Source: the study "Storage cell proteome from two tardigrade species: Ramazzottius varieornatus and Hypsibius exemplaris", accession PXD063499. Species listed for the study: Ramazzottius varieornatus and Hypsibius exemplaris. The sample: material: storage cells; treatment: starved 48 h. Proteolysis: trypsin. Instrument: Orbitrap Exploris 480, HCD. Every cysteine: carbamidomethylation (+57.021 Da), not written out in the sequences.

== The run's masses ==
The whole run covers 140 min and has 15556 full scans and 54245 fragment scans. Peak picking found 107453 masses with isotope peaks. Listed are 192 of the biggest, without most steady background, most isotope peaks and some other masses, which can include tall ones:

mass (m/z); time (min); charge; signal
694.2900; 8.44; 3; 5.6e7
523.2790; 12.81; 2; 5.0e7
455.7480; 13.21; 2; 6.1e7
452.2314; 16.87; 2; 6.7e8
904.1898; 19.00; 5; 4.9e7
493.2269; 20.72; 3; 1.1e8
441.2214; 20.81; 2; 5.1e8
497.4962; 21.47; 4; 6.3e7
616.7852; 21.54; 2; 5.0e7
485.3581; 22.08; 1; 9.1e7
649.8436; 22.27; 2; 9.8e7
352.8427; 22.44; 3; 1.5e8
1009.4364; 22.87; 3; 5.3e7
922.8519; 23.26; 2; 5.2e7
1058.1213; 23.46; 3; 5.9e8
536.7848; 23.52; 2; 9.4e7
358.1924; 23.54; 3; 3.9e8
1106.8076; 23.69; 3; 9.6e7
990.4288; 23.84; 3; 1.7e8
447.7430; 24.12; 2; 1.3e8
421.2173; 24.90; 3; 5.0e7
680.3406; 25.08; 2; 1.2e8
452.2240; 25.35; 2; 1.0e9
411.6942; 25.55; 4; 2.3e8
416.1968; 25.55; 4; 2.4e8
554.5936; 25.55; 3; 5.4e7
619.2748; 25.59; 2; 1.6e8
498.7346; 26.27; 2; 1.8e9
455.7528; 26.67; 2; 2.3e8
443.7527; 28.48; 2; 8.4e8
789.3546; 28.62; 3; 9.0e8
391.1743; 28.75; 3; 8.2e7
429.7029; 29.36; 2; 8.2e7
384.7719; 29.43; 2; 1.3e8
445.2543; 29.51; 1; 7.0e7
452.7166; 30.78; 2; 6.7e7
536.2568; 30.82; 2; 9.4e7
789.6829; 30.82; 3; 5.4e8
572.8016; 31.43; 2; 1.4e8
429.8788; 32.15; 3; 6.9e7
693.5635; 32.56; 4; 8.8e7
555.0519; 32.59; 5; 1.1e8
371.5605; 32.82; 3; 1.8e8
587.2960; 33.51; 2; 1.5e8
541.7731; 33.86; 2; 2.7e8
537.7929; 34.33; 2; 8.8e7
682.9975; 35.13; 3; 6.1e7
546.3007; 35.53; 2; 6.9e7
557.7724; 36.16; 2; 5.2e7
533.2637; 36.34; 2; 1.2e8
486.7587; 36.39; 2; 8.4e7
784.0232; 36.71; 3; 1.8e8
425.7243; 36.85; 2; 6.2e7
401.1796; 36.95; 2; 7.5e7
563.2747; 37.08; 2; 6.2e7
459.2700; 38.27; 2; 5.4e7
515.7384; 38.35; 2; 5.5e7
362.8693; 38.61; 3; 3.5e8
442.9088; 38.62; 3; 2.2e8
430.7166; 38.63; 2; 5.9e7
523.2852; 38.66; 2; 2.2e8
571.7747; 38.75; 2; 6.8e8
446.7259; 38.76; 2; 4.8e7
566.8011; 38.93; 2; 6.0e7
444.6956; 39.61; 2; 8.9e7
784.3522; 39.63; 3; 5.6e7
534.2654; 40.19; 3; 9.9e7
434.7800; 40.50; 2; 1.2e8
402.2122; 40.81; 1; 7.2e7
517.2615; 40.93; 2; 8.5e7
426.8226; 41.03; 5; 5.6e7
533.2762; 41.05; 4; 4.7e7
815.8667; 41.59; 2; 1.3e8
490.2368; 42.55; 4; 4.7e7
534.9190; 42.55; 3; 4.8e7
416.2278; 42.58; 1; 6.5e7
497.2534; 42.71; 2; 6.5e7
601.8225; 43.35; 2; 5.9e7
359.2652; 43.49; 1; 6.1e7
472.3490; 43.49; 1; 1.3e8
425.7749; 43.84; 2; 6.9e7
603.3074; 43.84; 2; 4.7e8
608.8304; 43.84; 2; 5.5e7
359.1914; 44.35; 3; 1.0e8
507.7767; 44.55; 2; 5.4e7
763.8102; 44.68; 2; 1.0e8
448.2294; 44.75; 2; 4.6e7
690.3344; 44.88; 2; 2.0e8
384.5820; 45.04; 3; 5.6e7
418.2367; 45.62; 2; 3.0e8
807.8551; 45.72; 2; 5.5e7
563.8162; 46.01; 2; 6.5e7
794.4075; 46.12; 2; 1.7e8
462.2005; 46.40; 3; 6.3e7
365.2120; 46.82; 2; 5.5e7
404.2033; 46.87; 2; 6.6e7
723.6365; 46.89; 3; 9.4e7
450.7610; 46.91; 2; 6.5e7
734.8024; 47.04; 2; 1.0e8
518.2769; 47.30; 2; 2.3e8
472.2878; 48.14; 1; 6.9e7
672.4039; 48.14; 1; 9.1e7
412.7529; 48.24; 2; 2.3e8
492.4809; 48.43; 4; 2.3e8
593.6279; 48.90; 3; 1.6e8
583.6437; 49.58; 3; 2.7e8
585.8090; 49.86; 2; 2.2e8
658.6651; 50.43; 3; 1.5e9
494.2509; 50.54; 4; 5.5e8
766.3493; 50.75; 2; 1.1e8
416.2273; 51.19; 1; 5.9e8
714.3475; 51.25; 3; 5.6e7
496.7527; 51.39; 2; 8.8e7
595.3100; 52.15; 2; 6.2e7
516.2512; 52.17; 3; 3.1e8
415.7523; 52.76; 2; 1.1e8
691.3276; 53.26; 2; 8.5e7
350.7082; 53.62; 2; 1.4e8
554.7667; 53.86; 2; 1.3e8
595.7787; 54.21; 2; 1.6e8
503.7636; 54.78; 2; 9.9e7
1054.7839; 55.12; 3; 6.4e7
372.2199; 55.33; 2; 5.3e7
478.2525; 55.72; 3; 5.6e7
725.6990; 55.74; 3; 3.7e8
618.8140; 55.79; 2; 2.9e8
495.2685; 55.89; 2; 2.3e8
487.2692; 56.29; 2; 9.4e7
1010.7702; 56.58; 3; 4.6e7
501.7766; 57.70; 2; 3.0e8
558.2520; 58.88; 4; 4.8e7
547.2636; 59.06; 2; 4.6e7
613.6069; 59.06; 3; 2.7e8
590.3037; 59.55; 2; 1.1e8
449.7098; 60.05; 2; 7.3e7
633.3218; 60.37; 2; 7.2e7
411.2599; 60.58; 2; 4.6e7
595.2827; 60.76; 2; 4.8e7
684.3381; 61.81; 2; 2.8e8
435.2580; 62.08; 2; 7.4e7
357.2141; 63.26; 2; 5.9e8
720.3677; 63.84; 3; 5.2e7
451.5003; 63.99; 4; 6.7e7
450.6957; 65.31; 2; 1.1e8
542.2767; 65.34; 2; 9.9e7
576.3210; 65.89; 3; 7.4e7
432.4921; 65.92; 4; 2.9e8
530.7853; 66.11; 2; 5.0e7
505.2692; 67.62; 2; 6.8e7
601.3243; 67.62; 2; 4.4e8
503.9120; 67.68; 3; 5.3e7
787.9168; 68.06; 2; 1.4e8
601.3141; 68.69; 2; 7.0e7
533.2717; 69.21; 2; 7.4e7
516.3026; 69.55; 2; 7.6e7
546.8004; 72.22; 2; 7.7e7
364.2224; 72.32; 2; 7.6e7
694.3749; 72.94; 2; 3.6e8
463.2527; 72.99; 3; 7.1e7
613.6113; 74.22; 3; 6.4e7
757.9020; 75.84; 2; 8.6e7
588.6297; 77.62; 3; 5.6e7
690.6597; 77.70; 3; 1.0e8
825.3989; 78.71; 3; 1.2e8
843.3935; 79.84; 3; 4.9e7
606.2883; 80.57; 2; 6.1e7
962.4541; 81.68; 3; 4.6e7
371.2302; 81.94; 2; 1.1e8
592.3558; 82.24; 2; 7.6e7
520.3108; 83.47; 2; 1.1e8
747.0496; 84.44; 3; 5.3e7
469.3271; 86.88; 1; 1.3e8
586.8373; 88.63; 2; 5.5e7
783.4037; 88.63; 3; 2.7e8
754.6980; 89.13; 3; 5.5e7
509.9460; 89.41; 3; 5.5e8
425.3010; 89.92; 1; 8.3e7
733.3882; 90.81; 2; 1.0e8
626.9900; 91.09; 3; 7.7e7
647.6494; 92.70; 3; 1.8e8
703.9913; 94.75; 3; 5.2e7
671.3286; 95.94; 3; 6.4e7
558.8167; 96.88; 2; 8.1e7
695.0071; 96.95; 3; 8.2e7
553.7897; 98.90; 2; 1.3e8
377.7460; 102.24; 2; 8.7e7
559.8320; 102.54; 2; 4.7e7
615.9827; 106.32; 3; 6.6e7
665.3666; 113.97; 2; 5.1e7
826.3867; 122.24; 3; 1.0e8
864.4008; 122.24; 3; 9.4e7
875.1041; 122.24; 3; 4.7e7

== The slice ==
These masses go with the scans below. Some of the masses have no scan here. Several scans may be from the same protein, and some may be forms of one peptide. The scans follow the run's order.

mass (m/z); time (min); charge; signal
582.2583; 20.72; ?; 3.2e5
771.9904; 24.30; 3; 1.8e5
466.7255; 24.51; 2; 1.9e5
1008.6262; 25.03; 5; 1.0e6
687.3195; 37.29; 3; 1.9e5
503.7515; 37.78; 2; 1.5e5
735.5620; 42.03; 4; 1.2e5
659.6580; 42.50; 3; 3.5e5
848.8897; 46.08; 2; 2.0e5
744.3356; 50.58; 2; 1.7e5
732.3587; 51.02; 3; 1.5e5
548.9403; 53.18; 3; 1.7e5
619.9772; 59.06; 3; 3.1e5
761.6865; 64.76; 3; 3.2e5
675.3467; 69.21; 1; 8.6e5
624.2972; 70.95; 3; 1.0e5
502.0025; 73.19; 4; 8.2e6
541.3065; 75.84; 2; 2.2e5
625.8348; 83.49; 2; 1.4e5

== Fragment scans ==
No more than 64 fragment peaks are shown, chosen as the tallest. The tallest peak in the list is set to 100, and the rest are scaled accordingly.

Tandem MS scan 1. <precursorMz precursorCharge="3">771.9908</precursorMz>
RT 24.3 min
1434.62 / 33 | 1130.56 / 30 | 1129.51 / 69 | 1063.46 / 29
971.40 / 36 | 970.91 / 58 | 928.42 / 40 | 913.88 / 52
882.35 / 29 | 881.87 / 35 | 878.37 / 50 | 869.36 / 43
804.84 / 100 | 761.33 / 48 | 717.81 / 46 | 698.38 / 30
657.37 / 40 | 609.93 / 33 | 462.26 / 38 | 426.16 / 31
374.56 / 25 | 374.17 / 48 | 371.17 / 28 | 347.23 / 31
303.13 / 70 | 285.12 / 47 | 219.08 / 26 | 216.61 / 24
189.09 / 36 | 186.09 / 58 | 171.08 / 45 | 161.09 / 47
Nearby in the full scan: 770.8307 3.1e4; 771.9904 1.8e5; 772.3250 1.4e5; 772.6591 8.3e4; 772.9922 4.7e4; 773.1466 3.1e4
Fragment annotation:
* 161.09 = a2
* 171.08 = b2-18
* 186.09 = NA internal
* 189.09 = b2
* 219.08 = AM(+15.99) internal
* 285.12 = b3-18
* 303.13 = b3
* 347.23 = y3
* 371.17 = NANA internal
* 374.17 = b4
* 462.26 = y4
* 698.38 = y6
* 717.81 = y13^2
* 761.33 = y14^2
* 804.84 = y15^2
* 869.36 = y16-18^2
* 878.37 = y16^2
* 913.88 = y17^2
* 970.91 = y18^2
* 1129.51 = y10
* 1434.62 = y13
Top hit: STNANAM(+15.99)SSGTM(+15.99)SNDDHVDTVK (99%)

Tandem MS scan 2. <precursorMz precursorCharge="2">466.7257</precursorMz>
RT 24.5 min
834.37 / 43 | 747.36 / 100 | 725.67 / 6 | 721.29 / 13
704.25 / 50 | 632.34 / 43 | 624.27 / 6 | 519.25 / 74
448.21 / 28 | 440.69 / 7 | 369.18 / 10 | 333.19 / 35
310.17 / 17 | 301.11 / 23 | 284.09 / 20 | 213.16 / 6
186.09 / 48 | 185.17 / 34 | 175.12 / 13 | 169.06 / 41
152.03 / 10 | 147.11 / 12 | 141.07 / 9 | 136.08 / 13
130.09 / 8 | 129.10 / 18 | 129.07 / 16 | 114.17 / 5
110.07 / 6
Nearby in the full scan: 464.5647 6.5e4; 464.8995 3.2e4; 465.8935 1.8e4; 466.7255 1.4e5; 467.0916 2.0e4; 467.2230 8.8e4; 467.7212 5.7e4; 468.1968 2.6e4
Fragment annotation:
* 169.06 = b2-17
* 175.12 = y1
* 186.09 = b2
* 284.09 = b3-17
* 301.11 = b3
* 333.19 = y3
* 448.21 = y4
* 519.25 = y5
* 632.34 = y6
* 747.36 = y7
Top hit: GQDLADSAR (98%)

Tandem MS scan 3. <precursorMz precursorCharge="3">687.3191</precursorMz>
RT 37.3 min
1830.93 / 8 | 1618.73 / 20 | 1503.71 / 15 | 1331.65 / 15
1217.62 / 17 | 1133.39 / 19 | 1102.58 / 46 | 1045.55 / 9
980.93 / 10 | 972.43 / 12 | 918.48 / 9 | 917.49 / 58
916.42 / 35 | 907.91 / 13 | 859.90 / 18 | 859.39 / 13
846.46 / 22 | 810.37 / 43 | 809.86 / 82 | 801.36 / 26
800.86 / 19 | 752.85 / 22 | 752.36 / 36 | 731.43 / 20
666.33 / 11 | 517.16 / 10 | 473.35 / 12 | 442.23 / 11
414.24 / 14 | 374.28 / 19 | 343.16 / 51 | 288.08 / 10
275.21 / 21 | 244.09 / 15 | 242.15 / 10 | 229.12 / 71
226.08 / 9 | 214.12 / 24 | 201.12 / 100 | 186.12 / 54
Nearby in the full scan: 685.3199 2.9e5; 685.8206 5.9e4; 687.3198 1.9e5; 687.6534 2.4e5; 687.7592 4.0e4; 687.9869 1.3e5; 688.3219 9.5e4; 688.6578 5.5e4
Fragment annotation:
* 186.12 = NV-28 internal
* 201.12 = a2
* 214.12 = NV internal
* 226.08 = EN-18 internal
* 229.12 = b2
* 244.09 = EN internal
* 275.21 = y2
* 288.08 = DGD internal
* 343.16 = b3
* 374.28 = y3
* 414.24 = a4
* 442.23 = b4
* 473.35 = y4
* 666.33 = y12^2
* 731.43 = y6
* 752.36 = y14^2
* 800.86 = y15-18^2
* 801.36 = y15-17^2
* 809.86 = y15^2
* 846.46 = y7
* 859.39 = y16^2
* 859.90 = y16^2+i
* 907.91 = y17-17^2
* 916.42 = y17^2
* 917.49 = y8
* 972.43 = y18-17^2
* 980.93 = y18^2
* 1045.55 = y9
* 1102.58 = y10
* 1217.62 = y11
* 1331.65 = y12
* 1503.71 = y14
* 1618.73 = y15
Top hit: VENVDGDNDGQADEEVVKK (99%)

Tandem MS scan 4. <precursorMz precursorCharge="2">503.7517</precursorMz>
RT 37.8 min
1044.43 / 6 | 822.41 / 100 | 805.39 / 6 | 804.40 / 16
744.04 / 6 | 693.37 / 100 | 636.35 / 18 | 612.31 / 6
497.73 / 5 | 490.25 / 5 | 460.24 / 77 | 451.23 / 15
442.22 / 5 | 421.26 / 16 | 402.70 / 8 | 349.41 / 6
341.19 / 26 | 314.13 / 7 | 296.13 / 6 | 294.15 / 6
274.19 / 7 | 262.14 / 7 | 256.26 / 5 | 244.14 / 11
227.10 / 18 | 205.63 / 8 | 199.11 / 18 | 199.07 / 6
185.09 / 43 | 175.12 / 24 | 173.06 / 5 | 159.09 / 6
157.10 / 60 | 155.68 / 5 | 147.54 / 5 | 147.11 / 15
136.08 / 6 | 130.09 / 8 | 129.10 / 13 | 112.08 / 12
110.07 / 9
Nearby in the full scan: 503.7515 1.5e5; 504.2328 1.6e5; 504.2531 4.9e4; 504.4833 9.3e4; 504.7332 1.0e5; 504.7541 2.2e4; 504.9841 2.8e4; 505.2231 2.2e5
Fragment annotation:
* 157.10 = a2
* 175.12 = y1
* 185.09 = b2
* 199.11 = PE-28 internal
* 227.10 = PE internal
* 274.19 = y2
* 296.13 = b3-18
* 314.13 = b3
* 421.26 = y3
* 451.23 = y8-18^2
* 460.24 = y8^2
* 636.35 = y5
* 693.37 = y6
* 804.40 = y7-18
* 805.39 = y7-17
* 822.41 = y7
Top hit: SPEGSQFVR (99%)

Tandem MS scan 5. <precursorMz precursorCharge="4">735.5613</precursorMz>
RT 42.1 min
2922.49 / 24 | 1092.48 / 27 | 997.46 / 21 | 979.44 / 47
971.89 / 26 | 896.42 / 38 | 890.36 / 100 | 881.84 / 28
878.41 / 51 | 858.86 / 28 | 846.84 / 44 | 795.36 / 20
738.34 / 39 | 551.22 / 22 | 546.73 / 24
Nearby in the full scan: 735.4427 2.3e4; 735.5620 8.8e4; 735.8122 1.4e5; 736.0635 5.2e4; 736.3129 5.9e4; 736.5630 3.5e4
Fragment annotation:
* 546.73 = y10^2
* 738.34 = b7
* 795.36 = b8
* 846.84 = y15^2
* 878.41 = b9-18
* 881.84 = y16-17^2
* 890.36 = y16^2
* 896.42 = b9
* 971.89 = y17^2
* 979.44 = b10-18
* 997.46 = b10
* 1092.48 = y10
Top hit: GTLDHDVGTTYSDNNEQSGHDM(+15.99)SDTVK (90%)

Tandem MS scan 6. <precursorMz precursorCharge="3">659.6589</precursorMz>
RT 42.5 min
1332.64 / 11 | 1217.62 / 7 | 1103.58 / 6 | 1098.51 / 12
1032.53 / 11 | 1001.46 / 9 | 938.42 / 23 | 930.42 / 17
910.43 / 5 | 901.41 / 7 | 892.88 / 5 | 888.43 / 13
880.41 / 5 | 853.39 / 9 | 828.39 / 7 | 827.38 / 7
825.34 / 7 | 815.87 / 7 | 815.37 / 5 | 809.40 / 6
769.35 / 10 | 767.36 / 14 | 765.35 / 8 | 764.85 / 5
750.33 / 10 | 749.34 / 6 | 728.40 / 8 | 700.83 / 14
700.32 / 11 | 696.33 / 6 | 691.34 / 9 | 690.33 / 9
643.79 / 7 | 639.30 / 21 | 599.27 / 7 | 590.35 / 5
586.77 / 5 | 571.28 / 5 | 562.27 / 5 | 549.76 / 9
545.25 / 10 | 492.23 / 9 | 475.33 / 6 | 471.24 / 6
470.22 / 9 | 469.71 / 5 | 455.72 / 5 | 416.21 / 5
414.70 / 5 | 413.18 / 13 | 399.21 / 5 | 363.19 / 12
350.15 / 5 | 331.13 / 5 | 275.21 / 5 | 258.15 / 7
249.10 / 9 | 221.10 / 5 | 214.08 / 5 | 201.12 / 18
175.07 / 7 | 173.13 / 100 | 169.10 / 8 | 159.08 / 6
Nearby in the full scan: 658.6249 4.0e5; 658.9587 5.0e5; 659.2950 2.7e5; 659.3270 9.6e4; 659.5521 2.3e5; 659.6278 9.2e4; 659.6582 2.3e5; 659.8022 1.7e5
Fragment annotation:
* 173.13 = a2
* 201.12 = b2
* 258.15 = b3
* 275.21 = y2
* 331.13 = GTGD internal
* 416.21 = b5
* 475.33 = y4
* 590.35 = y5
* 888.43 = y17^2
* 1032.53 = y9
* 1103.58 = y10
* 1217.62 = y11
* 1332.64 = y12
Top hit: TVGTGDIDNANDNVDTVKK selected as M+1 (99%)

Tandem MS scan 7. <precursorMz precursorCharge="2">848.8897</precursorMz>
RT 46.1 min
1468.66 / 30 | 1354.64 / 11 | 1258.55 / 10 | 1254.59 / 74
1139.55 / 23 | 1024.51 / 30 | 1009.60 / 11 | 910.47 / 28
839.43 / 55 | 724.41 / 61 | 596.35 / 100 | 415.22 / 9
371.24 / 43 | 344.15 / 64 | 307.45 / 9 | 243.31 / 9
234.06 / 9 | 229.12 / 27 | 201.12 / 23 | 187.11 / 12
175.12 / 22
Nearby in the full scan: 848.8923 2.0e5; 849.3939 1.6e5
Fragment annotation:
* 175.12 = y1
* 201.12 = a2
* 229.12 = b2
* 344.15 = b3
* 371.24 = y3
* 596.35 = y5
* 724.41 = y7
* 839.43 = y8
* 910.47 = y9
* 1024.51 = y10
* 1139.55 = y11
* 1254.59 = y12
* 1468.66 = y14
Top hit: VEDVDDNADGAPQPVR (99%)

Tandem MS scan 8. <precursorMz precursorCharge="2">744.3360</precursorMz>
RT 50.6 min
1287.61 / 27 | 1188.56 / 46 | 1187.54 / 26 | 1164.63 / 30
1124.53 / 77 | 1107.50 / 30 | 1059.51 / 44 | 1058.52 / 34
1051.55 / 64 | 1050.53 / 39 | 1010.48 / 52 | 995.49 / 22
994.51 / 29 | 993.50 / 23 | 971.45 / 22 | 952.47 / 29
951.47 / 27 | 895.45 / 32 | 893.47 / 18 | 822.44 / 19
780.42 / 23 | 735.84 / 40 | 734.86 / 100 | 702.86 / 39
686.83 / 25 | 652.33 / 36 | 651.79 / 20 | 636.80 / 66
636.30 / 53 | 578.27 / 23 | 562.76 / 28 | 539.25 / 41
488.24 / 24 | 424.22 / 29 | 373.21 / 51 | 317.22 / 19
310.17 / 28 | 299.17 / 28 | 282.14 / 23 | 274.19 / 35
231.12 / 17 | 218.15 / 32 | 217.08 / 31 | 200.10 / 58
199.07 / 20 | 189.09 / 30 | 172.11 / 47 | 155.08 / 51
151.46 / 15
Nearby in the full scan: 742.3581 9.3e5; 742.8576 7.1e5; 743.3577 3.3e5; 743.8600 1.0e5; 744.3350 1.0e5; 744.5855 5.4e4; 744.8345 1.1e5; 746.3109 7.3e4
Fragment annotation:
* 189.09 = a2
* 199.07 = b2-18
* 217.08 = b2
* 310.17 = y2
* 424.22 = y3
* 539.25 = y4
* 562.76 = y9^2
* 636.30 = y10^2
* 652.33 = y5
* 686.83 = y11^2
* 780.42 = y6
* 895.45 = y7
* 1010.48 = y8
* 1107.50 = y9-17
* 1124.53 = y9
Top hit: DTFNDDKIDNYK (99%)

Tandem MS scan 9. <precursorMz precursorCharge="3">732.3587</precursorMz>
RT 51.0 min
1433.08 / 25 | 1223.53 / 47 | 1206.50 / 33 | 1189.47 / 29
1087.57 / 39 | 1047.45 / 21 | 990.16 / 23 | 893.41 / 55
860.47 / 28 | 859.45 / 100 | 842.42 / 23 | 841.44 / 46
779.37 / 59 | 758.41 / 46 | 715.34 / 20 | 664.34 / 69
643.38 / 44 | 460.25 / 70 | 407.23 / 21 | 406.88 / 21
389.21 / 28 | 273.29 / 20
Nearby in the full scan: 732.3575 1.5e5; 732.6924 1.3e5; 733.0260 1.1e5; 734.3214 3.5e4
Fragment annotation:
* 389.21 = y3
* 460.25 = y4
* 643.38 = b6
* 664.34 = y6
* 758.41 = b7
* 779.37 = y7
* 841.44 = b8-18
* 842.42 = b8-17
* 859.45 = b8
* 893.41 = y8
* 1087.57 = b10
* 1206.50 = y11-17
* 1223.53 = y11
Top hit: KVTTNVDTIDTNNDGFANQK (99%)

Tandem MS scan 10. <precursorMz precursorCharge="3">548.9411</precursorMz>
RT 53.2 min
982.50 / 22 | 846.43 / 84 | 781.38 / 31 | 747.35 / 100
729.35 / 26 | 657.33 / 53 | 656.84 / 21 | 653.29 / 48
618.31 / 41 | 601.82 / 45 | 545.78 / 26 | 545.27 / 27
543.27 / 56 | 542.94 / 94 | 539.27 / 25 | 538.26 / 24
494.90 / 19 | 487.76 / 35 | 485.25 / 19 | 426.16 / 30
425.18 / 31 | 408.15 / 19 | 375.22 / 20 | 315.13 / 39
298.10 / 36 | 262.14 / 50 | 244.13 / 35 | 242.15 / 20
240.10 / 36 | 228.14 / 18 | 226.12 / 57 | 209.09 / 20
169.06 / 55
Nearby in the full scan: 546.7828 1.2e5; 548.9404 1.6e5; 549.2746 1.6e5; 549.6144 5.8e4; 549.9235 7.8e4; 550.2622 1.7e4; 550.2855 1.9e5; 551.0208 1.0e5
Fragment annotation:
* 169.06 = b2-17
* 242.15 = QL internal
* 244.13 = y2-18
* 262.14 = y2
* 298.10 = b3-17
* 315.13 = b3
* 375.22 = y3
* 425.18 = b4-18
* 426.16 = b4-17
* 487.76 = y8^2
* 538.26 = b5-18
* 542.94 = precursor-18^3
* 543.27 = precursor-17^3
* 545.27 = y9^2
* 601.82 = y10^2
* 618.31 = y5
* 653.29 = b6-18
* 656.84 = y11-18^2
* 657.33 = y11-17^2
* 729.35 = y6-18
* 747.35 = y6
* 781.38 = b7-18
* 846.43 = y7
Top hit: QGEQLDKVEENLDK (99%)

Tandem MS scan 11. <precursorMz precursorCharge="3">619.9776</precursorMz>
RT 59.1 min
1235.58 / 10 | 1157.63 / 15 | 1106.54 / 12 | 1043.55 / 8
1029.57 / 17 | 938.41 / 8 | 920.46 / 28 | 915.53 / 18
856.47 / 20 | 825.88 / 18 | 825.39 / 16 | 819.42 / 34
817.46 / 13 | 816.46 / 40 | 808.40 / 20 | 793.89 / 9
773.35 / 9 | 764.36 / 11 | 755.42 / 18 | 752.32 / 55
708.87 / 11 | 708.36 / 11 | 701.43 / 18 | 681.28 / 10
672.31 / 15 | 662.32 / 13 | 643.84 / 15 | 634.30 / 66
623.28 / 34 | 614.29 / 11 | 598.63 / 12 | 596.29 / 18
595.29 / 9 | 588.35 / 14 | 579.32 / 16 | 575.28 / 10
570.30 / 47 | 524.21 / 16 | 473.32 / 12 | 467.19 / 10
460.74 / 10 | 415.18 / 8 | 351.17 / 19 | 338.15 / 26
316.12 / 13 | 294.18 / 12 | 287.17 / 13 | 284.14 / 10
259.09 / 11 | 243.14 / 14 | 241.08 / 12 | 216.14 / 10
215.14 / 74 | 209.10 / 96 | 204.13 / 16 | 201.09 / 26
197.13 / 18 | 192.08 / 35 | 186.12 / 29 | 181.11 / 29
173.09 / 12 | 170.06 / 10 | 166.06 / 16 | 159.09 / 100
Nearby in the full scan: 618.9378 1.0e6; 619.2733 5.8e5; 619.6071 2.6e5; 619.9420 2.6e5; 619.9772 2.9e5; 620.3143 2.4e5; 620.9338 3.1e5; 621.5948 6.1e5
Fragment annotation:
* 215.14 = a2
* 243.14 = b2
* 415.18 = DLDA internal
* 473.32 = y4
* 579.32 = y11^2
* 588.35 = y5
* 643.84 = y12^2
* 701.43 = y6
* 708.36 = y13^2
* 708.87 = y13^2+i
* 764.36 = y14-17^2
* 808.40 = y15^2
* 816.46 = y7
* 915.53 = y8
* 1029.57 = y9
* 1157.63 = y11
Top hit: EIAEEEGANVDLDAVRK (99%)

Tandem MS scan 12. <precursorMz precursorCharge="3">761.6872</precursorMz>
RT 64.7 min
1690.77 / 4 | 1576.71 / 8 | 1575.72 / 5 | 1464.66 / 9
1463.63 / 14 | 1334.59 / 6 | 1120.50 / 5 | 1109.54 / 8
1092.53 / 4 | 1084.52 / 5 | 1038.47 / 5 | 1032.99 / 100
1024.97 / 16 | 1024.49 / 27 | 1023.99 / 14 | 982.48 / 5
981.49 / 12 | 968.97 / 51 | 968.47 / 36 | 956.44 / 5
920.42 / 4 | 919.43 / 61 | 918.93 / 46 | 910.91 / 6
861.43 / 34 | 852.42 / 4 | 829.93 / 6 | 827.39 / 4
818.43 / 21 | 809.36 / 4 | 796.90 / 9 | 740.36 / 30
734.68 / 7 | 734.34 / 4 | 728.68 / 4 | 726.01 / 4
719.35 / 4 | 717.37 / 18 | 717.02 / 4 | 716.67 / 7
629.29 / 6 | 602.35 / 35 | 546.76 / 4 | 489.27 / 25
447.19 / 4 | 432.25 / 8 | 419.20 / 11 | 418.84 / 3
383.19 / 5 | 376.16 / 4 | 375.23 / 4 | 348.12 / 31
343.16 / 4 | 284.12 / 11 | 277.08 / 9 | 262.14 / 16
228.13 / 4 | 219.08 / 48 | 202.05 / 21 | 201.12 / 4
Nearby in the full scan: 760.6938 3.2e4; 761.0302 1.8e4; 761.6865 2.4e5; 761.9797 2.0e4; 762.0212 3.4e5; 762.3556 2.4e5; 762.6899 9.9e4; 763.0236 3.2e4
Fragment annotation:
* 219.08 = b2
* 228.13 = IGG internal
* 262.14 = y2
* 277.08 = M(+15.99)E internal
* 284.12 = b3-64
* 343.16 = DIGG internal
* 348.12 = b3
* 375.23 = y3
* 383.19 = b4-64
* 419.20 = a4
* 432.25 = y4
* 447.19 = b4
* 489.27 = y5
* 546.76 = y10-17^2
* 602.35 = y6
* 717.37 = y7
* 740.36 = precursor-64^3
* 796.90 = y14^2
* 818.43 = y8
* 852.42 = y15-18^2
* 861.43 = y15^2
* 918.93 = y16^2
* 919.43 = y16^2+i
* 968.47 = y17^2
* 968.97 = y17^2+i
* 981.49 = y9
* 1023.99 = y18-18^2
* 1024.49 = y18-17^2
* 1032.99 = y18^2
* 1092.53 = y10-17
* 1109.54 = y10
Top hit: AM(+15.99)EVDERPTEQYTDIGGLDK (99%)

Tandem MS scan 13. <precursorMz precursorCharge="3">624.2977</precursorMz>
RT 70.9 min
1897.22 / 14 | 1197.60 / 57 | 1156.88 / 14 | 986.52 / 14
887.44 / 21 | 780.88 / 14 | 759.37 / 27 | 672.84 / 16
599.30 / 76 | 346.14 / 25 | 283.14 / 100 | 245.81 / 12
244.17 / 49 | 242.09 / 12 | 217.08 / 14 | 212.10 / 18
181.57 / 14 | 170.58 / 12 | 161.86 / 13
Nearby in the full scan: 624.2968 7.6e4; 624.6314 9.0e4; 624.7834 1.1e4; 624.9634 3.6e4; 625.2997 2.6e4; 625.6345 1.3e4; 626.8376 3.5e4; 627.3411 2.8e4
Fragment annotation:
* 212.10 = PN internal
* 217.08 = DT internal
* 244.17 = y2
* 283.14 = a2
* 599.30 = y11^2
* 672.84 = y12^2
* 759.37 = y7
* 780.88 = y14^2
* 887.44 = y8
* 986.52 = y9
* 1197.60 = y11
Top hit: YFDTFPNVQHGYSAPK (90%)

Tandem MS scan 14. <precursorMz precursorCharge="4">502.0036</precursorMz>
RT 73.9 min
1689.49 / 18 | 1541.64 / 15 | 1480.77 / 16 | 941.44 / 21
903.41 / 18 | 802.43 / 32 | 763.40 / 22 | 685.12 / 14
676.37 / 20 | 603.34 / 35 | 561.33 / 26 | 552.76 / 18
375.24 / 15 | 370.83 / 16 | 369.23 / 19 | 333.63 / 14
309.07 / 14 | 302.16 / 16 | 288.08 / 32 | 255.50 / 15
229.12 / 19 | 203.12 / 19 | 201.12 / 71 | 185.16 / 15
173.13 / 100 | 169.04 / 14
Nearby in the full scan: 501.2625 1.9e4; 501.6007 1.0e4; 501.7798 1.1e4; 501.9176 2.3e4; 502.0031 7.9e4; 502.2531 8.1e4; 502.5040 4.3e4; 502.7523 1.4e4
Fragment annotation: no ion series assigned
Top hit: no confident match

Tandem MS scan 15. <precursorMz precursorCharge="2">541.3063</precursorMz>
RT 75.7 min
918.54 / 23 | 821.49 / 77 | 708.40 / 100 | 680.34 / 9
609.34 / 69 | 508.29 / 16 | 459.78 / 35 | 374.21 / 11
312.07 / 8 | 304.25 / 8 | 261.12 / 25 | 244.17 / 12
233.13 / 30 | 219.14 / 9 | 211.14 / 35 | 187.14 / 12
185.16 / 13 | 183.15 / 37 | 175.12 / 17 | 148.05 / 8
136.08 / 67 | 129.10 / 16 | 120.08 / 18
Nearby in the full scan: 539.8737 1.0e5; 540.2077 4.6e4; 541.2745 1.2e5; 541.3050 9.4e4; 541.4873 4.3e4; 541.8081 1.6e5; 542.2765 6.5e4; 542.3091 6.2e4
Fragment annotation:
* 136.08 = Y immonium
* 175.12 = y1
* 183.15 = PL-28 internal
* 211.14 = PL internal
* 233.13 = a2
* 261.12 = b2
* 374.21 = b3
* 459.78 = y8^2
* 508.29 = y4
* 609.34 = y5
* 708.40 = y6
* 821.49 = y7
* 918.54 = y8
Top hit: YPLVTGYIR (99%)

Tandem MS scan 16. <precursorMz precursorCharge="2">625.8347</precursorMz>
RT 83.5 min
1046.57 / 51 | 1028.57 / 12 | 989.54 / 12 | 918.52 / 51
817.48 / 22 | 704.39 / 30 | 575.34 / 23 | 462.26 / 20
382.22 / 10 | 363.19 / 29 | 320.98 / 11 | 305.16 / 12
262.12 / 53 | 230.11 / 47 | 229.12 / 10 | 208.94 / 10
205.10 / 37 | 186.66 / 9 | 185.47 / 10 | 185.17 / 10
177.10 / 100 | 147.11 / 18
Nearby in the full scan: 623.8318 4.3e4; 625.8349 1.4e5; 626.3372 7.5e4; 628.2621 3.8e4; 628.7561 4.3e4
Fragment annotation:
* 147.11 = y1
* 177.10 = a2
* 205.10 = b2
* 230.11 = GAT internal
* 262.12 = b3
* 363.19 = y3
* 462.26 = y4
* 575.34 = y5
* 704.39 = y6
* 817.48 = y7
* 918.52 = y8
* 989.54 = b10
* 1028.57 = y10-18
* 1046.57 = y10
Top hit: GFGATLEIVTDK (99%)

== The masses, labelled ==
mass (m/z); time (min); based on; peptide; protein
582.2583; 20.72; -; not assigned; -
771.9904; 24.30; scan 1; STNANAM(+15.99)SSGTM(+15.99)SNDDHVDTVK; SEA domain-containing protein (A0A1D1VXD4)
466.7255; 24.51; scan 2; GQDLADSAR; CUB domain-containing protein (A0A1D1UJT8)
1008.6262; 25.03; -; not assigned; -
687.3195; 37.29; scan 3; VENVDGDNDGQADEEVVKK; SEA domain-containing protein (A0A1D1VXD4)
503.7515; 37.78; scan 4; SPEGSQFVR; Eukaryotic peptide chain release factor subunit 1 (A0A1D1URM9)
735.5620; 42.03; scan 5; GTLDHDVGTTYSDNNEQSGHDM(+15.99)SDTVK; SEA domain-containing protein (A0A1D1VXD4)
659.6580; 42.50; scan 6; TVGTGDIDNANDNVDTVKK selected as M+1; SEA domain-containing protein (A0A1D1VXD4)
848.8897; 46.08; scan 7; VEDVDDNADGAPQPVR; SEA domain-containing protein (A0A1D1VXD4)
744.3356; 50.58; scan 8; DTFNDDKIDNYK; CUB domain-containing protein (A0A1D1UJT8)
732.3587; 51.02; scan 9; KVTTNVDTIDTNNDGFANQK; SEA domain-containing protein (A0A1D1VXD4)
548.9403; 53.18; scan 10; QGEQLDKVEENLDK; Synaptosomal-associated protein (A0A1D1UZA4)
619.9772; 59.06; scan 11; EIAEEEGANVDLDAVRK; AAA+ ATPase domain-containing protein (A0A1D1VSE1)
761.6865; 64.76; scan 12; AM(+15.99)EVDERPTEQYTDIGGLDK; AAA+ ATPase domain-containing protein (A0A1D1VSE1)
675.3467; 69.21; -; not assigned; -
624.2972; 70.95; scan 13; YFDTFPNVQHGYSAPK; SEA domain-containing protein (A0A1D1VXD4)
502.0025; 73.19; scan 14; not assigned; -
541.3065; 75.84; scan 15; YPLVTGYIR; CUB domain-containing protein (A0A1D1UJT8)
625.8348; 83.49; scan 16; GFGATLEIVTDK; Eukaryotic peptide chain release factor subunit 1 (A0A1D1URM9)

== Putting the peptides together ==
- Scans 1, 3, 5, 6, 7, 9 and 13: 7 peptides of SEA domain-containing protein (RvY_16132-1, A0A1D1VXD4). These scans cover residues 227-253, 263-282, 375-393, 456-471, 615-630, 656-677 and 691-709 of its 991 residues.
- Scans 2, 8 and 15: 3 peptides of CUB domain-containing protein (RvY_00339-1, A0A1D1UJT8). These scans cover residues 24-41 and 134-145 of its 208 residues.
- Scans 4 and 16: 2 peptides of Eukaryotic peptide chain release factor subunit 1 (RvY_04236-1, A0A1D1URM9). These scans cover residues 386-406 of its 443 residues.
- Scans 11 and 12: 2 peptides of AAA+ ATPase domain-containing protein (RvY_14715-1, A0A1D1VSE1). These scans cover residues 90-106 and 162-181 of its 427 residues.